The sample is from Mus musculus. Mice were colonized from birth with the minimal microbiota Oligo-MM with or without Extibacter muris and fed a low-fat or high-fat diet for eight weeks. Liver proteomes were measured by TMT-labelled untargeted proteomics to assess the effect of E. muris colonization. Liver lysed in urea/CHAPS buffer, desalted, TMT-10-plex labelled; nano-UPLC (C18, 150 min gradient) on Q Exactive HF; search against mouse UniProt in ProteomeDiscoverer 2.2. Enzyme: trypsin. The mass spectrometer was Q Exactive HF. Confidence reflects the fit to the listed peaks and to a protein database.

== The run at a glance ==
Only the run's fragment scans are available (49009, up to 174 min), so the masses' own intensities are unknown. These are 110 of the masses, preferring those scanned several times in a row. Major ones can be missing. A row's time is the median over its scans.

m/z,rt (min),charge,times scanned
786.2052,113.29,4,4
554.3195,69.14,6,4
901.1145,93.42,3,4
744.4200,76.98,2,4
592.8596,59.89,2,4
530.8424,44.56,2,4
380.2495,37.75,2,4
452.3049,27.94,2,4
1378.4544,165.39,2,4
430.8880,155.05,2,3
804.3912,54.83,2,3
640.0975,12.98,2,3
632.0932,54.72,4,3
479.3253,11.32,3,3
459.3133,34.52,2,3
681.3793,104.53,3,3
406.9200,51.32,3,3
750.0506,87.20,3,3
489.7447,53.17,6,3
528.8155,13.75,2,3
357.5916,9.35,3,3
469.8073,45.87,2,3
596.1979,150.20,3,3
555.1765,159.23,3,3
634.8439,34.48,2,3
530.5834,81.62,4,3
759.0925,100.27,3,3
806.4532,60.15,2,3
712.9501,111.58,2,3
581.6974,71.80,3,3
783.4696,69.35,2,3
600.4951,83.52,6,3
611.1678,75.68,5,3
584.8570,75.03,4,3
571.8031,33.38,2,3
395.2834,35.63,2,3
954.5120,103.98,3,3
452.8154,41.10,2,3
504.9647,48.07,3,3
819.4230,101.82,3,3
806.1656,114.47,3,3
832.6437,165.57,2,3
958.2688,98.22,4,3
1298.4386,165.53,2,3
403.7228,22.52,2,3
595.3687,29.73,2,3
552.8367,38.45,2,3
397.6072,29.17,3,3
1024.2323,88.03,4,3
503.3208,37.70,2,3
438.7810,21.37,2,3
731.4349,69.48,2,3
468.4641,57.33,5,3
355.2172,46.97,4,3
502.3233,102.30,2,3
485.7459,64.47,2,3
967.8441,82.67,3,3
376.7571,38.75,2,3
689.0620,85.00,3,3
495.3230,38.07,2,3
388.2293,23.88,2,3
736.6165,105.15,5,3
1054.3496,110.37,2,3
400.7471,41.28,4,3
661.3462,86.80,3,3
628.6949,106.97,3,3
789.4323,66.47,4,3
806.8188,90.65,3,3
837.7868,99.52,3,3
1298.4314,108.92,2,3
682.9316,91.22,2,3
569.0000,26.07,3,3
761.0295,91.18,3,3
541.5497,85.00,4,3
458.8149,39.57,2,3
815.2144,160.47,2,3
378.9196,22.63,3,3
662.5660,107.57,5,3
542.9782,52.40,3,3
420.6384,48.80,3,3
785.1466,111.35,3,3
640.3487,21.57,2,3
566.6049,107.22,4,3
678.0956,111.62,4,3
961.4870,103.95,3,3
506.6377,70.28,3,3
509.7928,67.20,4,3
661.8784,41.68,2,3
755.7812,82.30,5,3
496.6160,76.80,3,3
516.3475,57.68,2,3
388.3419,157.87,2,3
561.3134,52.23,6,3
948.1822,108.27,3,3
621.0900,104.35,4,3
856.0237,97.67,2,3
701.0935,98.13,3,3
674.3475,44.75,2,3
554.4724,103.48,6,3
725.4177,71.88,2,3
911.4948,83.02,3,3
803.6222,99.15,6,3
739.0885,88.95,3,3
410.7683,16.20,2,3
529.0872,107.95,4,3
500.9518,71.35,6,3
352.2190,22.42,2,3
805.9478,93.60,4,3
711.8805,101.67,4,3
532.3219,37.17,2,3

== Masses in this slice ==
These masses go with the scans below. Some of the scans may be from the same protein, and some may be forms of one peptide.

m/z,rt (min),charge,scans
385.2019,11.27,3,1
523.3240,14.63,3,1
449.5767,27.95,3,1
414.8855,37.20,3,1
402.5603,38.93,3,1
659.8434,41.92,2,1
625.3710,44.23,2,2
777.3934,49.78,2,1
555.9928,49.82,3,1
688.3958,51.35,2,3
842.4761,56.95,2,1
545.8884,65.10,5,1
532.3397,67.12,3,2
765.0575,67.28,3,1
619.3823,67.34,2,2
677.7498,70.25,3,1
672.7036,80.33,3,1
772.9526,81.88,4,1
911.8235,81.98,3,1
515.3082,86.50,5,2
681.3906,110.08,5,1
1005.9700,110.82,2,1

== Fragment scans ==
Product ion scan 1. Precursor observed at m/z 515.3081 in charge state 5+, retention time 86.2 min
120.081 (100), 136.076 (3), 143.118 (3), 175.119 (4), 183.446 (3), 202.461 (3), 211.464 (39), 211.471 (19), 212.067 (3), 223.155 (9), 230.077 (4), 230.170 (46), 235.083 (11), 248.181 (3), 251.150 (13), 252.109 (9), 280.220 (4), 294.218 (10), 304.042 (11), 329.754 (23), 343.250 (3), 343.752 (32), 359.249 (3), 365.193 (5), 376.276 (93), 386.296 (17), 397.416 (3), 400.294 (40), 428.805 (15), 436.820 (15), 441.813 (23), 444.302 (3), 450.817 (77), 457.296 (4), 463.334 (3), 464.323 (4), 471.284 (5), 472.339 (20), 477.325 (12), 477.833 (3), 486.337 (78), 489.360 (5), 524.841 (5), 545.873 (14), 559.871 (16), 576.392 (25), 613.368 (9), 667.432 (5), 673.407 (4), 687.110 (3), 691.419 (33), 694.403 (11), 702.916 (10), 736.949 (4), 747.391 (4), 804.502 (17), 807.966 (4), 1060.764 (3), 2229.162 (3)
Shortlist: {"(+229.16)-K(+229.16)VITAFNDGLNHLDSLK(+229.16)": "99%"}
From: Hemoglobin subunit beta-1 (Hbb-b1, P02088) (or a close relative)
Ion assignments:
Imm-F 120.081
y1 376.276
b5 2+ 486.337
b4 2+ 450.817
intact tag 230.170
b3 2+ 400.294
y4 691.419
b2 2+ 343.752
y3 576.392
b4-H2O 2+ 441.813
y5 804.502
b6 2+ 559.871
internal HL 251.150
b9-NH3 2+ 694.403
b9 2+ 702.916
b1 2+ 294.218
internal HL-CO 223.155
internal NH 252.109
y6 2+ 471.284
y2 489.360
internal LNH 365.193
internal ND 230.077
b11-NH3 2+ 807.966
y4-H2O 673.407
y1-NH3 359.249

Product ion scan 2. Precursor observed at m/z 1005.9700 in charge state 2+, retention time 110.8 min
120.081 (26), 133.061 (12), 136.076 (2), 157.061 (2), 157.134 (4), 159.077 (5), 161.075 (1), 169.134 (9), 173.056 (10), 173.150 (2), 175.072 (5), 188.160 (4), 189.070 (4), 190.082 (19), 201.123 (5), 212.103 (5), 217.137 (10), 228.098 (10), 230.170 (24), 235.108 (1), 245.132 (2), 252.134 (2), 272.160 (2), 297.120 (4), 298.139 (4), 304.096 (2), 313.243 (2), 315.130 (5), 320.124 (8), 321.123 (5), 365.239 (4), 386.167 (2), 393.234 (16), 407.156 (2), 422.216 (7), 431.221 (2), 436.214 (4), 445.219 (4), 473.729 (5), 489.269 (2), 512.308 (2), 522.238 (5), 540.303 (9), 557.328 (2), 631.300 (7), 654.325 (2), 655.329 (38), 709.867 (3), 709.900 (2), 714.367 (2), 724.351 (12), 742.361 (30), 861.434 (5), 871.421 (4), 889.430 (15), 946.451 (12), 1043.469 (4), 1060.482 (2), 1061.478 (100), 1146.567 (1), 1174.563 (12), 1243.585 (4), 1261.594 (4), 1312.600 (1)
Shortlist: {"(+229.16)-YFDSFGDLSSASAIMGN": "99%"}
From: Hemoglobin subunit beta-1 (Hbb-b1, P02088) (or a close relative)
Ion assignments:
b7 1061.478
b3 655.329
b4 742.361
Imm-F 120.081
intact tag 230.170
y2 190.082
b1 393.234
b5 889.430
b6 946.451
b4-H2O 724.351
y1 133.061
b8 1174.563
internal IM-CO 217.137
y2-NH3 173.056
b2 540.303
internal FGD 320.124
a5 861.434
internal LS 201.123
internal SA 159.077
y3 321.123
internal SS 175.072
a1 365.239
b9-H2O 1243.585
b9 1261.594
b5-H2O 871.421
b7-H2O 1043.469
internal MG 189.070
internal SAI 272.160
internal SS-H2O 157.061
Imm-Y 136.076
y3-NH3 304.096
a2 512.308
internal DSFG 407.156
a4 714.367
internal IM 245.132
a8 1146.567
internal MG-CO 161.075
internal SF 235.108

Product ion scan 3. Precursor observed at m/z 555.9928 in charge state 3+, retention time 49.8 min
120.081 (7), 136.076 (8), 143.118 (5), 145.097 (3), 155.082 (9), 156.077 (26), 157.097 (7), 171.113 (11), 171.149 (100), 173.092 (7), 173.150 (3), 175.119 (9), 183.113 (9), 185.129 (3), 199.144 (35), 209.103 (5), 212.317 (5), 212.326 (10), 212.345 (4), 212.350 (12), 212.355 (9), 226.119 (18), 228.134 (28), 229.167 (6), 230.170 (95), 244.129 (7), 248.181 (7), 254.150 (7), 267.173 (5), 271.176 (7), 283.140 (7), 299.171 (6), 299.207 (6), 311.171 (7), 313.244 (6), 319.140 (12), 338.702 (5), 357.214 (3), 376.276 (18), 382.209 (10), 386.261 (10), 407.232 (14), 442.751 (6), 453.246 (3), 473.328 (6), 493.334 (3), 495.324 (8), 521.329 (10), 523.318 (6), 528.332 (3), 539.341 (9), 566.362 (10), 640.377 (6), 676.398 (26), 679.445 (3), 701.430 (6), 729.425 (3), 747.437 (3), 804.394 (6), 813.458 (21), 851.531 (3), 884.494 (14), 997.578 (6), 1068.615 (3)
Shortlist: {"VVAGVATALAHK(+229.16)YH": "99%"}
From: Hemoglobin subunit beta-1 (Hbb-b1, P02088) (or a close relative)
Ion assignments:
a2 171.149
intact tag 230.170
b2 199.144
internal VAG 228.134
y1 156.077
y3 676.398
y4 813.458
internal ATA-H2O 226.119
y5 884.494
y4 2+ 407.232
y2 319.140
internal AHK(+229.16) 566.362
Imm-Y 136.076
internal ATA 244.129
y6 997.578
internal AGVA 299.171
y5 2+ 442.751
y3 2+ 338.702
internal LAHK(+229.16) 679.445
y7 1068.615
internal ATAL 357.214
b13-NH3 2+ 747.437
internal AHK(+229.16)Y 729.425

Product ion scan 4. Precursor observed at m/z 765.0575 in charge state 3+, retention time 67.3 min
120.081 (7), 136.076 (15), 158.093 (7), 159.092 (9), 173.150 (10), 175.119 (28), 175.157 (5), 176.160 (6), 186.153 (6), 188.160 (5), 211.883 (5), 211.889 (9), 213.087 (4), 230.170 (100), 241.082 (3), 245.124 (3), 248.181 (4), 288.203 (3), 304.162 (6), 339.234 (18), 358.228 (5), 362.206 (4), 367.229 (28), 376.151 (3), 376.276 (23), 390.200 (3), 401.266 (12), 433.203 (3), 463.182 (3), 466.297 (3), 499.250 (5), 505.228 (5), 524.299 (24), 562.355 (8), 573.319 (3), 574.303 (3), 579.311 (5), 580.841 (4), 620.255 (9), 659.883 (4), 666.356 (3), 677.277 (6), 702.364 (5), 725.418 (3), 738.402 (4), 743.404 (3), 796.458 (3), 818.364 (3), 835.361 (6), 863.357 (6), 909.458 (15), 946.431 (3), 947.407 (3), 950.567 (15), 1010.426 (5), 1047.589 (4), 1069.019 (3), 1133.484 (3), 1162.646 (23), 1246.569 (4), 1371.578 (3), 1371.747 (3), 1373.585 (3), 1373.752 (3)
Shortlist: {"(+229.16)-VK(+229.16)DMDLWEQQEEER": "99%"}
From: Eukaryotic translation initiation factor 3 subunit A (Eif3a, P23116)
Ion assignments:
intact tag 230.170
y1 175.119
b5 2+ 524.299
b3 2+ 401.266
Imm-W 159.092
y1-NH3 158.093
y2 304.162
y9 1246.569
b5 1047.589
b8 2+ 738.402
b6 2+ 580.841
y7 947.407
y3 433.203
y8 1133.484
y6 818.364

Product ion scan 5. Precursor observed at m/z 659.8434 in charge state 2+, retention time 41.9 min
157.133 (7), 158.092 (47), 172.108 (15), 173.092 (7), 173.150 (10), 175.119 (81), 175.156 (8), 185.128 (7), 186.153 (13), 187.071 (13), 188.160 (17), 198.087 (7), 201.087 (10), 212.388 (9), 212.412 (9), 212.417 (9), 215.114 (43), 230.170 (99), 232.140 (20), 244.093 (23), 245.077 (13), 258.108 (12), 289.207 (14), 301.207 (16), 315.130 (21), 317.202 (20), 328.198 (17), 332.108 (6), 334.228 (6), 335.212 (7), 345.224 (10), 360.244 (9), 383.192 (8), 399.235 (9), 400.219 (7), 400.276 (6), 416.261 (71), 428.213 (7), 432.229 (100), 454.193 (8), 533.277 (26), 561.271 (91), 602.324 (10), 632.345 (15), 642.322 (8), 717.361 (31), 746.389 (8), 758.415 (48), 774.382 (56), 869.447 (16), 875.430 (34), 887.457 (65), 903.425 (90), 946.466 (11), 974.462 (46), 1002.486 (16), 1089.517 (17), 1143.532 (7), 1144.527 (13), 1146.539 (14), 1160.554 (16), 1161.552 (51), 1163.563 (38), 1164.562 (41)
Shortlist: {"(+229.16)-SDEVGGEALGR": "99%"}
From: Hemoglobin subunit beta-1 (Hbb-b1, P02088) (or a close relative)
Ion assignments:
b2 432.229
intact tag 230.170
b3 561.271
b7 903.425
y1 175.119
y4 416.261
y9 887.457
b6 774.382
y8 758.415
y1-NH3 158.092
b8 974.462
y2-NH3 215.114
a7 875.430
b5 717.361
a3 533.277
internal GGE 244.093
internal GGEA 315.130
y2 232.140
b1 317.202
y3-NH3 328.198
y10 1002.486
y9-H2O 869.447
a1 289.207
internal GE 187.071
internal DE 245.077
internal GEA 258.108
a8 946.466
y6 602.324
internal EA 201.087
y3 345.224
y4-NH3 399.235
a6 746.389
internal AL 185.128
internal AL-CO 157.133
internal EA-CO 173.092

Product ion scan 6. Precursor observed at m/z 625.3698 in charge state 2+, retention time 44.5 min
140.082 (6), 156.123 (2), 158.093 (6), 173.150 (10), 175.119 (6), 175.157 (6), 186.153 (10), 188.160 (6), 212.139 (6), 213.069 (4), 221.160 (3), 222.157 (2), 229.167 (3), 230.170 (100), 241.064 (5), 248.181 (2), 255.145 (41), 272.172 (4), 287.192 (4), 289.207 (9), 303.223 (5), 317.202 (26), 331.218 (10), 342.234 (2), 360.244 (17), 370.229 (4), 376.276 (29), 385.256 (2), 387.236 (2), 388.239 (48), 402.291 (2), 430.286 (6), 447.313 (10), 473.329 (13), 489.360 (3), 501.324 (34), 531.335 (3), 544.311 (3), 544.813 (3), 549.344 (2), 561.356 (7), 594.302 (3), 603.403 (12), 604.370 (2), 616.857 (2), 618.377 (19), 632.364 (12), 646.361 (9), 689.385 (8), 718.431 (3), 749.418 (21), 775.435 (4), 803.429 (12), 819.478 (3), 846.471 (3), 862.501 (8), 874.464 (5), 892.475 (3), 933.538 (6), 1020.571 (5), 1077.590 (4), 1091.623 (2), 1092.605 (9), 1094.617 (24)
Shortlist: {"(+229.16)-SAIMGNAK(+229.16)": "99%"}
From: Hemoglobin subunit beta-1 (Hbb-b1, P02088) (or a close relative)
Ion assignments:
intact tag 230.170
b2 388.239
b3 501.324
y1 376.276
b1 317.202
y5 749.418
y4 618.377
a2 360.244
a3 473.329
b6 803.429
b4 632.364
y2 447.313
a1 289.207
y6 862.501
b5 689.385
y3 561.356
y2-NH3 430.286
y7 933.538
b7 874.464
a6 775.435
b2-H2O 370.229
a7 846.471
a4 604.370
parent-NH3 2+ 616.857

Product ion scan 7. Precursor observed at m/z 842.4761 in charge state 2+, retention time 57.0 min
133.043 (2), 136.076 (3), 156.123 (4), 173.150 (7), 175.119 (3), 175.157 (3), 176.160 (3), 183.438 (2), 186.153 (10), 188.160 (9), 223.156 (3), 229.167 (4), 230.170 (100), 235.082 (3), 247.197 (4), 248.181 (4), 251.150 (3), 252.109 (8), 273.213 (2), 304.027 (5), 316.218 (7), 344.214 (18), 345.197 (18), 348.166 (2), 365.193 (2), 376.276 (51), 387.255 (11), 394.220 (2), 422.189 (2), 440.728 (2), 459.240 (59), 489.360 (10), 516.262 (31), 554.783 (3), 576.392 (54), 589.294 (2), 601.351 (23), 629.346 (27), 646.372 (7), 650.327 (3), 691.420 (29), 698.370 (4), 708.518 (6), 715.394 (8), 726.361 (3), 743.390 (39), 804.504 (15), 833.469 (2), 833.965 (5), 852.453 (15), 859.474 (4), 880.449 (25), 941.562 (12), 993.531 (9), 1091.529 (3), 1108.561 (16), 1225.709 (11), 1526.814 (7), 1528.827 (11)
Compared with scan 1, the neutral mass is about 888.57 Da lighter. Shared peaks include scan 1's y1, y2, y3, y4 and y5.
Shortlist: {"(+229.16)-NDGLNHLDSLK(+229.16)": "99%"}
From: Hemoglobin subunit beta-1 (Hbb-b1, P02088) (or a close relative)
Ion assignments:
intact tag 230.170
b2 459.240
y3 576.392
y1 376.276
b5 743.390
b3 516.262
y4 691.420
b4 629.346
b6 880.449
a4 601.351
b1 344.214
b8 1108.561
y5 804.504
a6 852.453
y6 941.562
y9 1225.709
y2 489.360
b7 993.531
a5 715.394
internal NH 252.109
a1 316.218
parent-NH3 2+ 833.965
internal HL 251.150
internal HL-CO 223.156
b8 2+ 554.783
b8-NH3 1091.529
b5-NH3 726.361
b6 2+ 440.728
parent-H2O 2+ 833.469
b9-H2O 2+ 589.294
internal LNH 365.193

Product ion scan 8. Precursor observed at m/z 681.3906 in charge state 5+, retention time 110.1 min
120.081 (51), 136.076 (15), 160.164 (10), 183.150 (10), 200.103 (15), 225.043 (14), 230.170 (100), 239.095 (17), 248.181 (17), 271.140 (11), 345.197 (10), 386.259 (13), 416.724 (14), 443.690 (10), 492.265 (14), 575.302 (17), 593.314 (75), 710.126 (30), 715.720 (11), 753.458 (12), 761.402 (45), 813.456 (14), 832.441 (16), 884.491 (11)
Shortlist: {"(+229.16)-DFTPAAQAAFQK(+229.16)VVAGVATALAHK(+229.16)YH at M+3": "90%"}
From: Hemoglobin subunit beta-1 (Hbb-b1, P02088) (or a close relative)
Ion assignments:
intact tag 230.170
b3 593.314
Imm-F 120.081
b5 761.402
b3-H2O 575.302
b6 832.441
internal AQ 200.103
Imm-Y 136.076
b2 492.265
y4 813.456
y5 884.491
internal AAQ 271.140
b1 345.197

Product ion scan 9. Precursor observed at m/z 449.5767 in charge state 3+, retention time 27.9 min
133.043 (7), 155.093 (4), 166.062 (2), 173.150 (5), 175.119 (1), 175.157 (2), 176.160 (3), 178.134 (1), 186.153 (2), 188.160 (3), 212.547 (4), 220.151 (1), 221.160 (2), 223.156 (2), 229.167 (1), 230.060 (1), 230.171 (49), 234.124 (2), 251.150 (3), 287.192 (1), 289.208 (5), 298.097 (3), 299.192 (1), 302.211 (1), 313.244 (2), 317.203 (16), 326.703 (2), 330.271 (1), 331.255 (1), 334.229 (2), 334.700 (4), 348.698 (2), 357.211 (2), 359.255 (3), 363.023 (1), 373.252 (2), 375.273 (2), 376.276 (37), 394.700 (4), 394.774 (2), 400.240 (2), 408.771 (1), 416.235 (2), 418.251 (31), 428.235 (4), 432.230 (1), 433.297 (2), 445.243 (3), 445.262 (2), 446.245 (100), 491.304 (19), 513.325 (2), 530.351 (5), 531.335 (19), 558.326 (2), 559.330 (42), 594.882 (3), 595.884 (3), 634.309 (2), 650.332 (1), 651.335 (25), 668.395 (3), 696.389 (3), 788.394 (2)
Shortlist: {"(+229.16)-SELHC(+57.02)DK(+229.16)": "99%"}
From: Hemoglobin subunit beta-1 (Hbb-b1, P02088) (or a close relative)
Ion assignments:
b2 446.245
intact tag 230.171
b3 559.330
y1 376.276
a2 418.251
y3 651.335
a3 531.335
y2 491.304
b1 317.203
Imm-C(cam) 133.043
a1 289.208
b2-H2O 428.235
y4 2+ 394.700
b4 696.389
a4 668.395
internal HC(+57.02) 298.097
internal LH 251.150
y4 788.394
internal LH-CO 223.156
b4 2+ 348.698
y3-NH3 634.309

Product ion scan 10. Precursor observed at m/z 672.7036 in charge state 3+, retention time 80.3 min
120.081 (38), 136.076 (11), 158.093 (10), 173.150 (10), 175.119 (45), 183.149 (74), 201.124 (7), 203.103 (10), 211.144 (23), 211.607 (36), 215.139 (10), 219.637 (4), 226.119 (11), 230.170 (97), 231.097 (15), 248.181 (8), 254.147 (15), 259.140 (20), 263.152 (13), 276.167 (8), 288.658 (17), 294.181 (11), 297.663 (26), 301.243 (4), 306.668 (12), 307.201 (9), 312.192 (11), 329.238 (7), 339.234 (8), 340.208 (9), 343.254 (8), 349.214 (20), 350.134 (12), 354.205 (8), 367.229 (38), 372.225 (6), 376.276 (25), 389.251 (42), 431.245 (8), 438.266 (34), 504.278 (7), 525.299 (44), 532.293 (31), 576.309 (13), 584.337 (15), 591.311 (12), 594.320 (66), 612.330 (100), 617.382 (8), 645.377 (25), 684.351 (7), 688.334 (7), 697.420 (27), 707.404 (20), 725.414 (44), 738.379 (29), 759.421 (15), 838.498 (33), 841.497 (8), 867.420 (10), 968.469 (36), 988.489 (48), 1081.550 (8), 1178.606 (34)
Shortlist: {"(+229.16)-HASSILPITEFSDITR": "99%"}
From: Lamina-associated polypeptide 2, isoforms beta/delta/epsilon/gamma (Tmpo, Q61029)
Ion assignments:
b4 612.330
intact tag 230.170
internal LP-CO 183.149
b4-H2O 594.320
y1 175.119
b5 725.414
b3 525.299
y3 389.251
Imm-F 120.081
b1 367.229
y8 968.469
b2 438.266
y10 1178.606
b6 838.498
y6 738.379
a5 697.420
b4-H2O 2+ 297.663
internal LP 211.144
b5-H2O 707.404
y2-NH3 259.140
internal TE 231.097
a4 584.337
b3-H2O 2+ 254.147
b3 2+ 263.152
b4 2+ 306.668
y5 591.311
internal FSD 350.134
internal PIT-H2O 294.181
internal PIT 312.192
y1-NH3 158.093
internal IT 215.139
internal TE-CO 203.103
y7 867.420
a1 339.234
y2 276.167
b5-H2O 2+ 354.205
y9 1081.550
internal SI 201.124
y4 504.278
y3-NH3 372.225
b2 2+ 219.637

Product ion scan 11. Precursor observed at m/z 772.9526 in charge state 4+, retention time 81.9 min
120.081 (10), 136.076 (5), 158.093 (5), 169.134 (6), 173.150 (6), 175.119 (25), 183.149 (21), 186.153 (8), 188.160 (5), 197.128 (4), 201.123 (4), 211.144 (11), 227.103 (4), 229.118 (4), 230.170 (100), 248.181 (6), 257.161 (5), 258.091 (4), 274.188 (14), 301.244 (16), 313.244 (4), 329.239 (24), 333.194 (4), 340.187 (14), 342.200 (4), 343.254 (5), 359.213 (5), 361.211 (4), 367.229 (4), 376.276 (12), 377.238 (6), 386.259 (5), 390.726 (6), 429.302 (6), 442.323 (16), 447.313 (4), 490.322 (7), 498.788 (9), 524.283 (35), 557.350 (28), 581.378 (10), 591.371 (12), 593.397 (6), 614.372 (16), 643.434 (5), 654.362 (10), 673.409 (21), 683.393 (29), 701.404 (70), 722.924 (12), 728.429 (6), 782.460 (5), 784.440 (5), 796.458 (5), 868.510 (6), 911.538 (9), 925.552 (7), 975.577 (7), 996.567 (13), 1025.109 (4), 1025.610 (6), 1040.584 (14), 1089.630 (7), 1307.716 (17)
Shortlist: {"(+229.16)-VLDGSPIEVTLAK(+229.16)PVDK(+229.16)DSYVR": "99%"}
From: APOBEC1 complementation factor (A1cf, Q5YD48)
Ion assignments:
intact tag 230.170
b5 701.404
y4 524.283
b5-H2O 683.393
b3 557.350
y1 175.119
b1 329.239
a5 673.409
internal PI-CO 183.149
y9 1307.716
b2 442.323
b4 614.372
a1 301.244
b8 1040.584
internal PIE 340.187
y2 274.188
y6 996.567
internal PI 211.144
y9 2+ 654.362
y6 2+ 498.788
b7 911.538
y13 2+ 975.577
y15 2+ 1089.630
y11 2+ 868.510
internal PV-CO 169.134
internal AK(+229.16) 429.302
y14 2+ isotope 1025.610
Imm-Y 136.076
internal PVDK(+229.16)D 784.440
y2-NH3 257.161
y1-NH3 158.093
internal TLAK(+229.16) 643.434
internal IEV 342.200
internal VT 201.123
internal PV 197.128
internal LD 229.118
y14 2+ 1025.109

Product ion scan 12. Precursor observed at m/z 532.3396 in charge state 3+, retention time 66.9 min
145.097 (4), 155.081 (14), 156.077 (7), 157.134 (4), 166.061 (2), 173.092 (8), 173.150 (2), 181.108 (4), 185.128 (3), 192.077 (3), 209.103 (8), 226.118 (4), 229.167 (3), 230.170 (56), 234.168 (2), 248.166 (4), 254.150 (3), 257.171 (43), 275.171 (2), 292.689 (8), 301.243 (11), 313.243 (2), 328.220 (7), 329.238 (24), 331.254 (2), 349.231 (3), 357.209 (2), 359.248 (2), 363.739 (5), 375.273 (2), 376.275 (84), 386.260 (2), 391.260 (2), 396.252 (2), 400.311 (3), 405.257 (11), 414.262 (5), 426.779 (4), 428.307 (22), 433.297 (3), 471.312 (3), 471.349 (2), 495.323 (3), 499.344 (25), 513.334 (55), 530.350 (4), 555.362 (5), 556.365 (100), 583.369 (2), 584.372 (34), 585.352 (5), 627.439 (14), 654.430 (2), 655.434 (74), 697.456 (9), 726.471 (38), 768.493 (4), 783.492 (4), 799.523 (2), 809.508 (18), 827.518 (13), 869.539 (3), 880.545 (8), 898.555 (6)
Shortlist: {"(+229.16)-VVAGVATALAHK(+229.16)": "99%"}
From: Hemoglobin subunit beta-1 (Hbb-b1, P02088) (or a close relative)
Ion assignments:
b4 556.365
y1 376.275
b5 655.434
intact tag 230.170
y2 513.334
y2 2+ 257.171
b6 726.471
y3 584.372
b3 499.344
b1 329.238
b2 428.307
b7-H2O 809.508
internal AT-H2O 155.081
a5 627.439
b7 827.518
a1 301.243
y4 697.456
internal AH 209.103
internal AT 173.092
y3 2+ 292.689
b8-H2O 880.545
b8 898.555
internal AT-CO 145.097
internal AL-CO 157.134
y5 768.493
internal AH-CO 181.108
internal AL 185.128
a2 400.311
y4 2+ 349.231
y2-H2O 495.323
y6 869.539
a7 799.523
y1-NH3 359.248
a3 471.349

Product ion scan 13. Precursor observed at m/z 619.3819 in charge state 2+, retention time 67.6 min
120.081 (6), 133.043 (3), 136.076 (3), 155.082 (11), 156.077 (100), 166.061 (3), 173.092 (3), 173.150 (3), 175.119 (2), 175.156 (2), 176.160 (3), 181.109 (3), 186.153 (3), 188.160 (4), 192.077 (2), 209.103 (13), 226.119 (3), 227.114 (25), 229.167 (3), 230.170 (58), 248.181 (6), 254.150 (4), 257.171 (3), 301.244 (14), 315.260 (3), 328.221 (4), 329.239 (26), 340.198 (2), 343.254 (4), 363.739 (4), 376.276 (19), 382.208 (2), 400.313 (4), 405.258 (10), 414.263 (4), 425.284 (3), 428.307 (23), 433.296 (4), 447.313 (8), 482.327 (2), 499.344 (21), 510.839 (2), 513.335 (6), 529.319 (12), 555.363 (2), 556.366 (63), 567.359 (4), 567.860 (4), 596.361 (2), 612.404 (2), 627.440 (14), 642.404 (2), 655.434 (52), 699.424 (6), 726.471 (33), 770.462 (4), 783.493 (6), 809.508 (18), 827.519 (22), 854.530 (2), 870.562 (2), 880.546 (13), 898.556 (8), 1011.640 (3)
Relative to scan 12, the neutral mass is about 357.25 Da lighter. Shared peaks include that scan's b1, b2, b3, b4, b5, b6, b7 and b8.
Shortlist: {"(+229.16)-VVAGVATALAH": "90%"}
From: Hemoglobin subunit beta-1 (Hbb-b1, P02088) (or a close relative)
Ion assignments:
y1 156.077
b4 556.366
intact tag 230.170
b5 655.434
b6 726.471
b1 329.239
y2 227.114
b2 428.307
b7 827.519
b3 499.344
b7-H2O 809.508
a1 301.244
a5 627.440
b8-H2O 880.546
y2-H2O 209.103
internal AT-H2O 155.082
b8 898.556
a2 400.313
b9 1011.640
internal AT 173.092
y3 340.198
a8 870.562

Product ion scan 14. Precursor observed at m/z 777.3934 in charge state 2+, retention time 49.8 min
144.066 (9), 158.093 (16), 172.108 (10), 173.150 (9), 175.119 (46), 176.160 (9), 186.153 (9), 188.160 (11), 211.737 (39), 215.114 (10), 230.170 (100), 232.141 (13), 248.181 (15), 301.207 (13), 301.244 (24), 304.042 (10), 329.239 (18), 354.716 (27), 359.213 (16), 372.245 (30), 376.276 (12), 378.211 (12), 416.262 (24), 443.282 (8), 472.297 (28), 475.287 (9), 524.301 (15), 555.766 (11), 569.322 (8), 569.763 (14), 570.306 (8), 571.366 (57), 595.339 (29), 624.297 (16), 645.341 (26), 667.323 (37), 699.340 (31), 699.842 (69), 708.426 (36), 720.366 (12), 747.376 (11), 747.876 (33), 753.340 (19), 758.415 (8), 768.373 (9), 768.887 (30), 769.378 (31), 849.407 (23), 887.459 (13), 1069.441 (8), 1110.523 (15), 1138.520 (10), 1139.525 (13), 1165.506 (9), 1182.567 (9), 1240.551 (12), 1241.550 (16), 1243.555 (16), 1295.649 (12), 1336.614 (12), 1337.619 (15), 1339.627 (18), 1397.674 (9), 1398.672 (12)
Compared with scan 5, the neutral mass is about 235.10 Da heavier. Shared peaks include that scan's y1, y2, y4, y8 and y9. Shifted by that mass: that scan's b2 to 667.323 (b4 here), b7 to 1138.520 (b9 here).
Shortlist: {"(+229.16)-VNSDEVGGEALGR + a sodium ion in place of a proton (+21.982 Da) (site open)": "90%"}
From: Hemoglobin subunit beta-1 (Hbb-b1, P02088) (or a close relative)
Ion assignments:
intact tag 230.170
y1 175.119
b4 667.323
y4 416.262
a1 301.244
b1 329.239
y1-NH3 158.093
a9 1110.523
y2 232.141
y9 887.459
b9 isotope 1139.525
b9 1138.520
y2-NH3 215.114
b2 443.282
y8 758.415

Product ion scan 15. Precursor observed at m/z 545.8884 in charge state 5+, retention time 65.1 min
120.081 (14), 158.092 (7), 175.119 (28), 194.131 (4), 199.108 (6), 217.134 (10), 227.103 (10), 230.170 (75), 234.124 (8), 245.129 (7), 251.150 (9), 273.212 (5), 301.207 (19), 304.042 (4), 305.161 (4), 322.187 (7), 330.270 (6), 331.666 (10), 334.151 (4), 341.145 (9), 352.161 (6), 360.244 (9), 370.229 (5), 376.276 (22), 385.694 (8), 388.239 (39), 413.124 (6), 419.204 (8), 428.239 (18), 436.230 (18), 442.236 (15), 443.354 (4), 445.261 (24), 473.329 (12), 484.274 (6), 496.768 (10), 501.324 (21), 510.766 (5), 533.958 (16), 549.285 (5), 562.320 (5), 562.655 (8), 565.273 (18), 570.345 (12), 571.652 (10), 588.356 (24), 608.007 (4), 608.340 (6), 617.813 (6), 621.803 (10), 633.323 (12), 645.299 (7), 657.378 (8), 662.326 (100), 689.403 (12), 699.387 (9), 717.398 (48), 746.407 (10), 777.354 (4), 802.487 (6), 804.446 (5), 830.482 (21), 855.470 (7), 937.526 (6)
Shortlist: {"(+229.16)-ASLSELHC(+57.02)DK(+229.16)LHVDPENFR": "99%"}
From: Hemoglobin subunit beta-1 (Hbb-b1, P02088) (or a close relative)
Ion assignments:
y5 662.326
intact tag 230.170
b5 717.398
b2 388.239
y1 175.119
b4 588.356
b6 830.482
b3 501.324
b1 301.207
y3 436.230
y4 565.273
b10 3+ 533.958
Imm-F 120.081
internal C(+57.02)DK(+229.16) 633.323
b4-H2O 570.345
a5 689.403
a3 473.329
y5 2+ 331.666
b11 3+ 571.652
internal C(+57.02)DK(+229.16)L 746.407
b9 2+ 621.803
internal PE 227.103
b5-H2O 699.387
internal PEN 341.145
internal LH 251.150
a2 360.244
y3-NH3 419.204
y5-NH3 645.299
y2 322.187
y1-NH3 158.092
b7 2+ 484.274
internal HC(+57.02)D 413.124
a6 802.487
internal PE-CO 199.108
internal HVD 352.161
b2-H2O 370.229
a1 273.212
y6 777.354
y2-NH3 305.161

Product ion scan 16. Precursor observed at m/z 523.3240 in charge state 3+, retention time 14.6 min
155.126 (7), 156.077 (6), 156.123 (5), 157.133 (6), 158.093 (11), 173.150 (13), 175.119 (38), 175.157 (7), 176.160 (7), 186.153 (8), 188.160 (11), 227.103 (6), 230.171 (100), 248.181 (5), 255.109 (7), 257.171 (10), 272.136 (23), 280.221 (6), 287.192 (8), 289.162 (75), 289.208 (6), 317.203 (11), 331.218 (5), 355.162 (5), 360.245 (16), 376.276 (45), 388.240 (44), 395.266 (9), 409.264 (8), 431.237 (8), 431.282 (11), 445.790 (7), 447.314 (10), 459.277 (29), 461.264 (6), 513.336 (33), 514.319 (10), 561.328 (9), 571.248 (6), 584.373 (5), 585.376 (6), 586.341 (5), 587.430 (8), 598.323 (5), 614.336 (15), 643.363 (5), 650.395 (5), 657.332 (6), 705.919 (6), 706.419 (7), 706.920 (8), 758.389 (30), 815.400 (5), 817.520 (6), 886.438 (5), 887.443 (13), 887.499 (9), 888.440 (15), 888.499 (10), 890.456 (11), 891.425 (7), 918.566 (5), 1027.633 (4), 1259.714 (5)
Shortlist: {"(+229.16)-K(+229.16)TETHHK(+229.16)": "90%"}
From: Histone H2A type 1-K (H2ac15, Q8CGP7)
Ion assignments:
intact tag 230.171
y1 376.276
y2 513.336
y2 2+ 257.171
b1 587.430
b3 2+ 409.264
b3 817.520
b4 918.566
y3 650.395

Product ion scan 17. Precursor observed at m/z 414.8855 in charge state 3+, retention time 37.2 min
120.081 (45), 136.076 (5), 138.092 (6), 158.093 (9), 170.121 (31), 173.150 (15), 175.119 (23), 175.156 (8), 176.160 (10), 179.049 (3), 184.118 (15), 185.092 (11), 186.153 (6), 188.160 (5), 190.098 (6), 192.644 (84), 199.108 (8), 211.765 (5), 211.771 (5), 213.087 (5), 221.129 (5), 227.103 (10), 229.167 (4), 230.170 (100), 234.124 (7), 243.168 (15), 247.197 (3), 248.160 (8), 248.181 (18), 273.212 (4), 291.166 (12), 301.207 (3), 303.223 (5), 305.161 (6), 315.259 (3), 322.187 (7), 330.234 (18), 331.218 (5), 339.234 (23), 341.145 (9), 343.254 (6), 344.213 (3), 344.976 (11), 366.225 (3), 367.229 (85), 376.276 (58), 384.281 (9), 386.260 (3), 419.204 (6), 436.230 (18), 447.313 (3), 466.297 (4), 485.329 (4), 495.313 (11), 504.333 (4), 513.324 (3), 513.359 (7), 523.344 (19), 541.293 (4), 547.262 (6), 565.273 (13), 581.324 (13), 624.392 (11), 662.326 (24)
Compared with scan 15, this peptide measures about 1482.77 Da lighter. Recurring here: that scan's y1, y2, y3, y4 and y5.
Shortlist: {"(+229.16)-HVDPENFR": "99%"}
From: Hemoglobin subunit beta-1 (Hbb-b1, P02088) (or a close relative)
Ion assignments:
intact tag 230.170
b1 367.229
Imm-F 120.081
y5 662.326
y1 175.119
a1 339.234
y3 436.230
b1 2+ 184.118
b3 581.324
y4 565.273
b3 2+ 291.166
internal PEN 341.145
y1-NH3 158.093
y2 322.187
y2-NH3 305.161
y3-NH3 419.204
y4-H2O 547.262
b2 466.297

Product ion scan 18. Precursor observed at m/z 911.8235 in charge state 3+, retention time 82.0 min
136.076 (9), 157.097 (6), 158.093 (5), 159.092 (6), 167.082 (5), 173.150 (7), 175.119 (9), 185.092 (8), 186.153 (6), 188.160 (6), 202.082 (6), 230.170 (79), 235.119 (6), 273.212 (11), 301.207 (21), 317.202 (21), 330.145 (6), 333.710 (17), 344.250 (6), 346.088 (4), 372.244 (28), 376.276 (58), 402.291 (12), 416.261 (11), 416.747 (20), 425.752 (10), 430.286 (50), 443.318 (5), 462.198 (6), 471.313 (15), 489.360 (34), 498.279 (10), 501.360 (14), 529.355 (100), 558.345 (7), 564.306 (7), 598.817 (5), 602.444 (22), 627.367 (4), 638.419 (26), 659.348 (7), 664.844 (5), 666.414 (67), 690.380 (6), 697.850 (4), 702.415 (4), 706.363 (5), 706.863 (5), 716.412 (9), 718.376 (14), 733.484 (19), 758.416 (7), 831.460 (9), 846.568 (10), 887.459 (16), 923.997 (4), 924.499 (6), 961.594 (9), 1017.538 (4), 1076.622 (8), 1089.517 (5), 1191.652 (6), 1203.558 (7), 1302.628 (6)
Compared with scan 5, the neutral mass is about 1414.78 Da heavier. The peaks in common include scan 5's y1, y4, y8 and y9.
Shortlist: {"(+229.16)-AAVSC(+57.02)LWGK(+229.16)VNSDEVGGEALGR": "90%"}
From: Hemoglobin subunit beta-1 (Hbb-b1, P02088) (or a close relative)
Ion assignments:
intact tag 230.170
b2 372.244
b1 301.207
y9 887.459
b3 471.313
b5 718.376
y4 416.261
a1 273.212
y1 175.119
b6 831.460
b9 2+ 716.412
b4 558.345
y8 758.416
y12 1203.558
y7 659.348
a2 344.250
b13 2+ isotope 924.499
a5 690.380
Imm-W 159.092
y13 1302.628
a3 443.318
y1-NH3 158.093
y11 1089.517
b7 1017.538
b13 2+ 923.997

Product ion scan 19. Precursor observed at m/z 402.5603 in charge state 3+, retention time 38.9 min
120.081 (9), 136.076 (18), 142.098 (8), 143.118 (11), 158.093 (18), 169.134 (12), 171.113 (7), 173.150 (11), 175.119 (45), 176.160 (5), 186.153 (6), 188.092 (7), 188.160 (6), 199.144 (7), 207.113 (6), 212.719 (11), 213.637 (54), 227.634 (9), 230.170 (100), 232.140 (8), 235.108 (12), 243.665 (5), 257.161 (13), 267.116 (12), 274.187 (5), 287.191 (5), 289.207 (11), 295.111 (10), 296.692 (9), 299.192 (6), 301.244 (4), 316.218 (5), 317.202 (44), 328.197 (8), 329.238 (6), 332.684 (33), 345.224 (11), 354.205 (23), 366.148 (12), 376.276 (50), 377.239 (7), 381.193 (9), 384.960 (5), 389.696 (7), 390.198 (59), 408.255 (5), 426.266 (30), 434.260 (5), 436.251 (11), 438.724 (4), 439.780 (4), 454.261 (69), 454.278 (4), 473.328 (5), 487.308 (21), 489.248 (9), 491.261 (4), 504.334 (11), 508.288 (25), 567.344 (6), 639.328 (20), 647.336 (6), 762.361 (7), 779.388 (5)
Shortlist: {"(+229.16)-SHLMYAVR": "98%"}
From: TSC22 domain family protein 1 (Tsc22d1, P62500) (or a close relative)
Ion assignments:
intact tag 230.170
b2 454.261
y1 175.119
b1 317.202
a2 426.266
y4 508.288
y5 639.328
y1-NH3 158.093
Imm-Y 136.076
y2-NH3 257.161
internal MYA 366.148
a1 289.207
b2-H2O 436.251
y3 345.224
b2 2+ 227.634
y3-NH3 328.197
b3 567.344
y2 274.187
y4-NH3 491.261

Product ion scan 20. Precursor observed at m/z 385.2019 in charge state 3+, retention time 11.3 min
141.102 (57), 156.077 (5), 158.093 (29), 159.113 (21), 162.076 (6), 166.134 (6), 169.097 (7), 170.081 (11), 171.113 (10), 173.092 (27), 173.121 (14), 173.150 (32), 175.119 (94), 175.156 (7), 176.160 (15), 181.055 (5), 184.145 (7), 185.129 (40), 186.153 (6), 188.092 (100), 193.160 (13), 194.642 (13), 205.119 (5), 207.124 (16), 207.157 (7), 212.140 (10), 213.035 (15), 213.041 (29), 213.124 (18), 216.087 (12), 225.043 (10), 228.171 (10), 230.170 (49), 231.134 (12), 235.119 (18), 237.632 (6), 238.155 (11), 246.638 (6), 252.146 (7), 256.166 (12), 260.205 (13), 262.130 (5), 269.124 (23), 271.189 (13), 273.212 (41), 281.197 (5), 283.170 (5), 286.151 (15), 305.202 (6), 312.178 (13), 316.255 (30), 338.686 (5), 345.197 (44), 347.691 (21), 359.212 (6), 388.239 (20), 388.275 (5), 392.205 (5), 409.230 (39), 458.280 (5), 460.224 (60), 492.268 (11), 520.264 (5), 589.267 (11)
Shortlist: {"(+229.16)-DDERPHR": "99%"}
From: Eukaryotic translation initiation factor 3 subunit A (Eif3a, P23116)
Ion assignments:
y1 175.119
b2 460.224
intact tag 230.170
b1 345.197
y3 409.230
y1-NH3 158.093
y5 2+ 347.691
y2 312.178
b3 589.267
internal ERPH 520.264
y4 2+ 283.170
y5-H2O 2+ 338.686
y3-NH3 392.205
y3 2+ 205.119

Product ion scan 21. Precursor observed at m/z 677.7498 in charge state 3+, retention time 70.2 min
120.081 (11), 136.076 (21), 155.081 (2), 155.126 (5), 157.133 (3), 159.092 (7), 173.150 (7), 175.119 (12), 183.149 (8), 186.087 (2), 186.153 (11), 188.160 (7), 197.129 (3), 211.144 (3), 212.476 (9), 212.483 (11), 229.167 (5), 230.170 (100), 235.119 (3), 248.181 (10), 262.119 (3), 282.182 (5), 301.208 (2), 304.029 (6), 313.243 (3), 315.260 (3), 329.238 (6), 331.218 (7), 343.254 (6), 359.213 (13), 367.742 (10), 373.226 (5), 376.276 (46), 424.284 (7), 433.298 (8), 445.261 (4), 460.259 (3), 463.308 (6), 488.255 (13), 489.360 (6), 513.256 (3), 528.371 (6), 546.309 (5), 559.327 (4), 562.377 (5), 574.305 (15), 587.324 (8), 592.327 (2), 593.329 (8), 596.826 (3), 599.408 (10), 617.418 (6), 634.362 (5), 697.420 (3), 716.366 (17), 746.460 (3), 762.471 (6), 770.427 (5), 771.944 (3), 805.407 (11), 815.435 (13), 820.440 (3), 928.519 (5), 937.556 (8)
Shortlist: {"(+229.16)-EEVEVLK(+229.16)EQIK(+229.16)": "99%"}
From: TSC22 domain family protein 1 (Tsc22d1, P62500) (or a close relative)
Ion assignments:
intact tag 230.170
y1 376.276
b4 716.366
b2 488.255
b1 359.213
b5 815.435
y3-H2O 599.408
b3 587.324
a1 331.218
y2 489.360
y3 617.418
b6 928.519
a3 559.327
y4 746.460
a2 460.259
b9 2+ 771.944

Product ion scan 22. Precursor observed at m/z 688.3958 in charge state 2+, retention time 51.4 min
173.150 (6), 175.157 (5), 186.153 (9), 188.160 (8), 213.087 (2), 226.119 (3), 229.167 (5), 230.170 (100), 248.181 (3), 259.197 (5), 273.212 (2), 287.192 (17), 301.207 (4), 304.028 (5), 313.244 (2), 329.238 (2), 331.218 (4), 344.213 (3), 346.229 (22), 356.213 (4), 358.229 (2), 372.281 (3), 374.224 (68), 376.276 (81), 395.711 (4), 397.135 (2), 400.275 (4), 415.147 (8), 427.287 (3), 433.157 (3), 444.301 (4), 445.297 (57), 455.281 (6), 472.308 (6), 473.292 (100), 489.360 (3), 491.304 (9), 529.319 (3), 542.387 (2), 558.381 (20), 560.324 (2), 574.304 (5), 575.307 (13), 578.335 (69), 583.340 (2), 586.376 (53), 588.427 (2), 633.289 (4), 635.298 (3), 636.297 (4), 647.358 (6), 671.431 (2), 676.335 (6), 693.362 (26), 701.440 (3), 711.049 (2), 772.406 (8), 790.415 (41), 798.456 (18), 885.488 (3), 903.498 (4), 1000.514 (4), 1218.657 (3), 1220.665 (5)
Shortlist: {"(+229.16)-RSLPDSDK(+229.16)": "90%"}
From: Caspase recruitment domain-containing protein 11 (Card11, Q8CIS0)
Ion assignments:
y2-H2O 473.292
intact tag 230.170
y1 376.276
y3 578.335
y5 790.415
y4 693.362
y2 491.304
y5-H2O 772.406
internal PDSD 415.147
y4-NH3 676.335
y5 2+ 395.711
y6 903.498
y3-H2O 560.324
internal PD 213.087

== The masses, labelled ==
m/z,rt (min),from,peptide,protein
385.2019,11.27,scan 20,(+229.16)-DDERPHR,Eif3a
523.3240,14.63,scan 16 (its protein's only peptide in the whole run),(+229.16)-K(+229.16)TETHHK(+229.16),H2ac15 (rests on one peptide)
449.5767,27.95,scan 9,(+229.16)-SELHC(+57.02)DK(+229.16),Hbb-b1 (or a close relative)
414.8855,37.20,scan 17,(+229.16)-HVDPENFR,Hbb-b1 (or a close relative)
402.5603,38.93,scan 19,(+229.16)-SHLMYAVR,Tsc22d1 (or a close relative)
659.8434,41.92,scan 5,(+229.16)-SDEVGGEALGR,Hbb-b1 (or a close relative)
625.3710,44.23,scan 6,(+229.16)-SAIMGNAK(+229.16),Hbb-b1 (or a close relative)
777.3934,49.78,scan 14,(+229.16)-VNSDEVGGEALGR with a sodium ion in place of a proton (+21.982 Da) (unlocalised),Hbb-b1 (or a close relative)
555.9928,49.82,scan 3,VVAGVATALAHK(+229.16)YH,Hbb-b1 (or a close relative)
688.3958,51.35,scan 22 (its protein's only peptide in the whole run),(+229.16)-RSLPDSDK(+229.16),Card11 (rests on one peptide)
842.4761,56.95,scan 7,(+229.16)-NDGLNHLDSLK(+229.16),Hbb-b1 (or a close relative)
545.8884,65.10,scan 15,(+229.16)-ASLSELHC(+57.02)DK(+229.16)LHVDPENFR,Hbb-b1 (or a close relative)
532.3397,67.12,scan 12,(+229.16)-VVAGVATALAHK(+229.16),Hbb-b1 (or a close relative)
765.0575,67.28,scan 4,(+229.16)-VK(+229.16)DMDLWEQQEEER,Eif3a
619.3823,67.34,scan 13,(+229.16)-VVAGVATALAH,Hbb-b1 (or a close relative)
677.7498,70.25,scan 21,(+229.16)-EEVEVLK(+229.16)EQIK(+229.16),Tsc22d1 (or a close relative)
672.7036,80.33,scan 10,(+229.16)-HASSILPITEFSDITR,Tmpo
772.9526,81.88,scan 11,(+229.16)-VLDGSPIEVTLAK(+229.16)PVDK(+229.16)DSYVR,A1cf
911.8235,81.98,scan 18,(+229.16)-AAVSC(+57.02)LWGK(+229.16)VNSDEVGGEALGR,Hbb-b1 (or a close relative)
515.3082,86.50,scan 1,(+229.16)-K(+229.16)VITAFNDGLNHLDSLK(+229.16),Hbb-b1 (or a close relative)
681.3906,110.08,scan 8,(+229.16)-DFTPAAQAAFQK(+229.16)VVAGVATALAHK(+229.16)YH at M+3,Hbb-b1 (or a close relative)
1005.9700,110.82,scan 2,(+229.16)-YFDSFGDLSSASAIMGN,Hbb-b1 (or a close relative)

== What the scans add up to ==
- Scans 1, 2, 3, 5, 6, 7, 8, 9, 12, 13, 14, 15, 17 and 18: 14 peptides of Hemoglobin subunit beta-1 (Hbb-b1, P02088). These scans cover residues 10-31, 42-60, 67-83, 87-105 and 122-147 of its 147 residues. 8 of the peptides could also come from a close relative.
- Scans 4 and 20: 2 peptides of Eukaryotic translation initiation factor 3 subunit A (Eif3a, P23116). These scans cover residues 719-732 and 924-930 of its 1344 residues.
- Scans 19 and 21: 2 peptides of TSC22 domain family protein 1 (Tsc22d1, P62500). These scans cover residues 997-1015 of its 1077 residues. Each could also come from a close relative.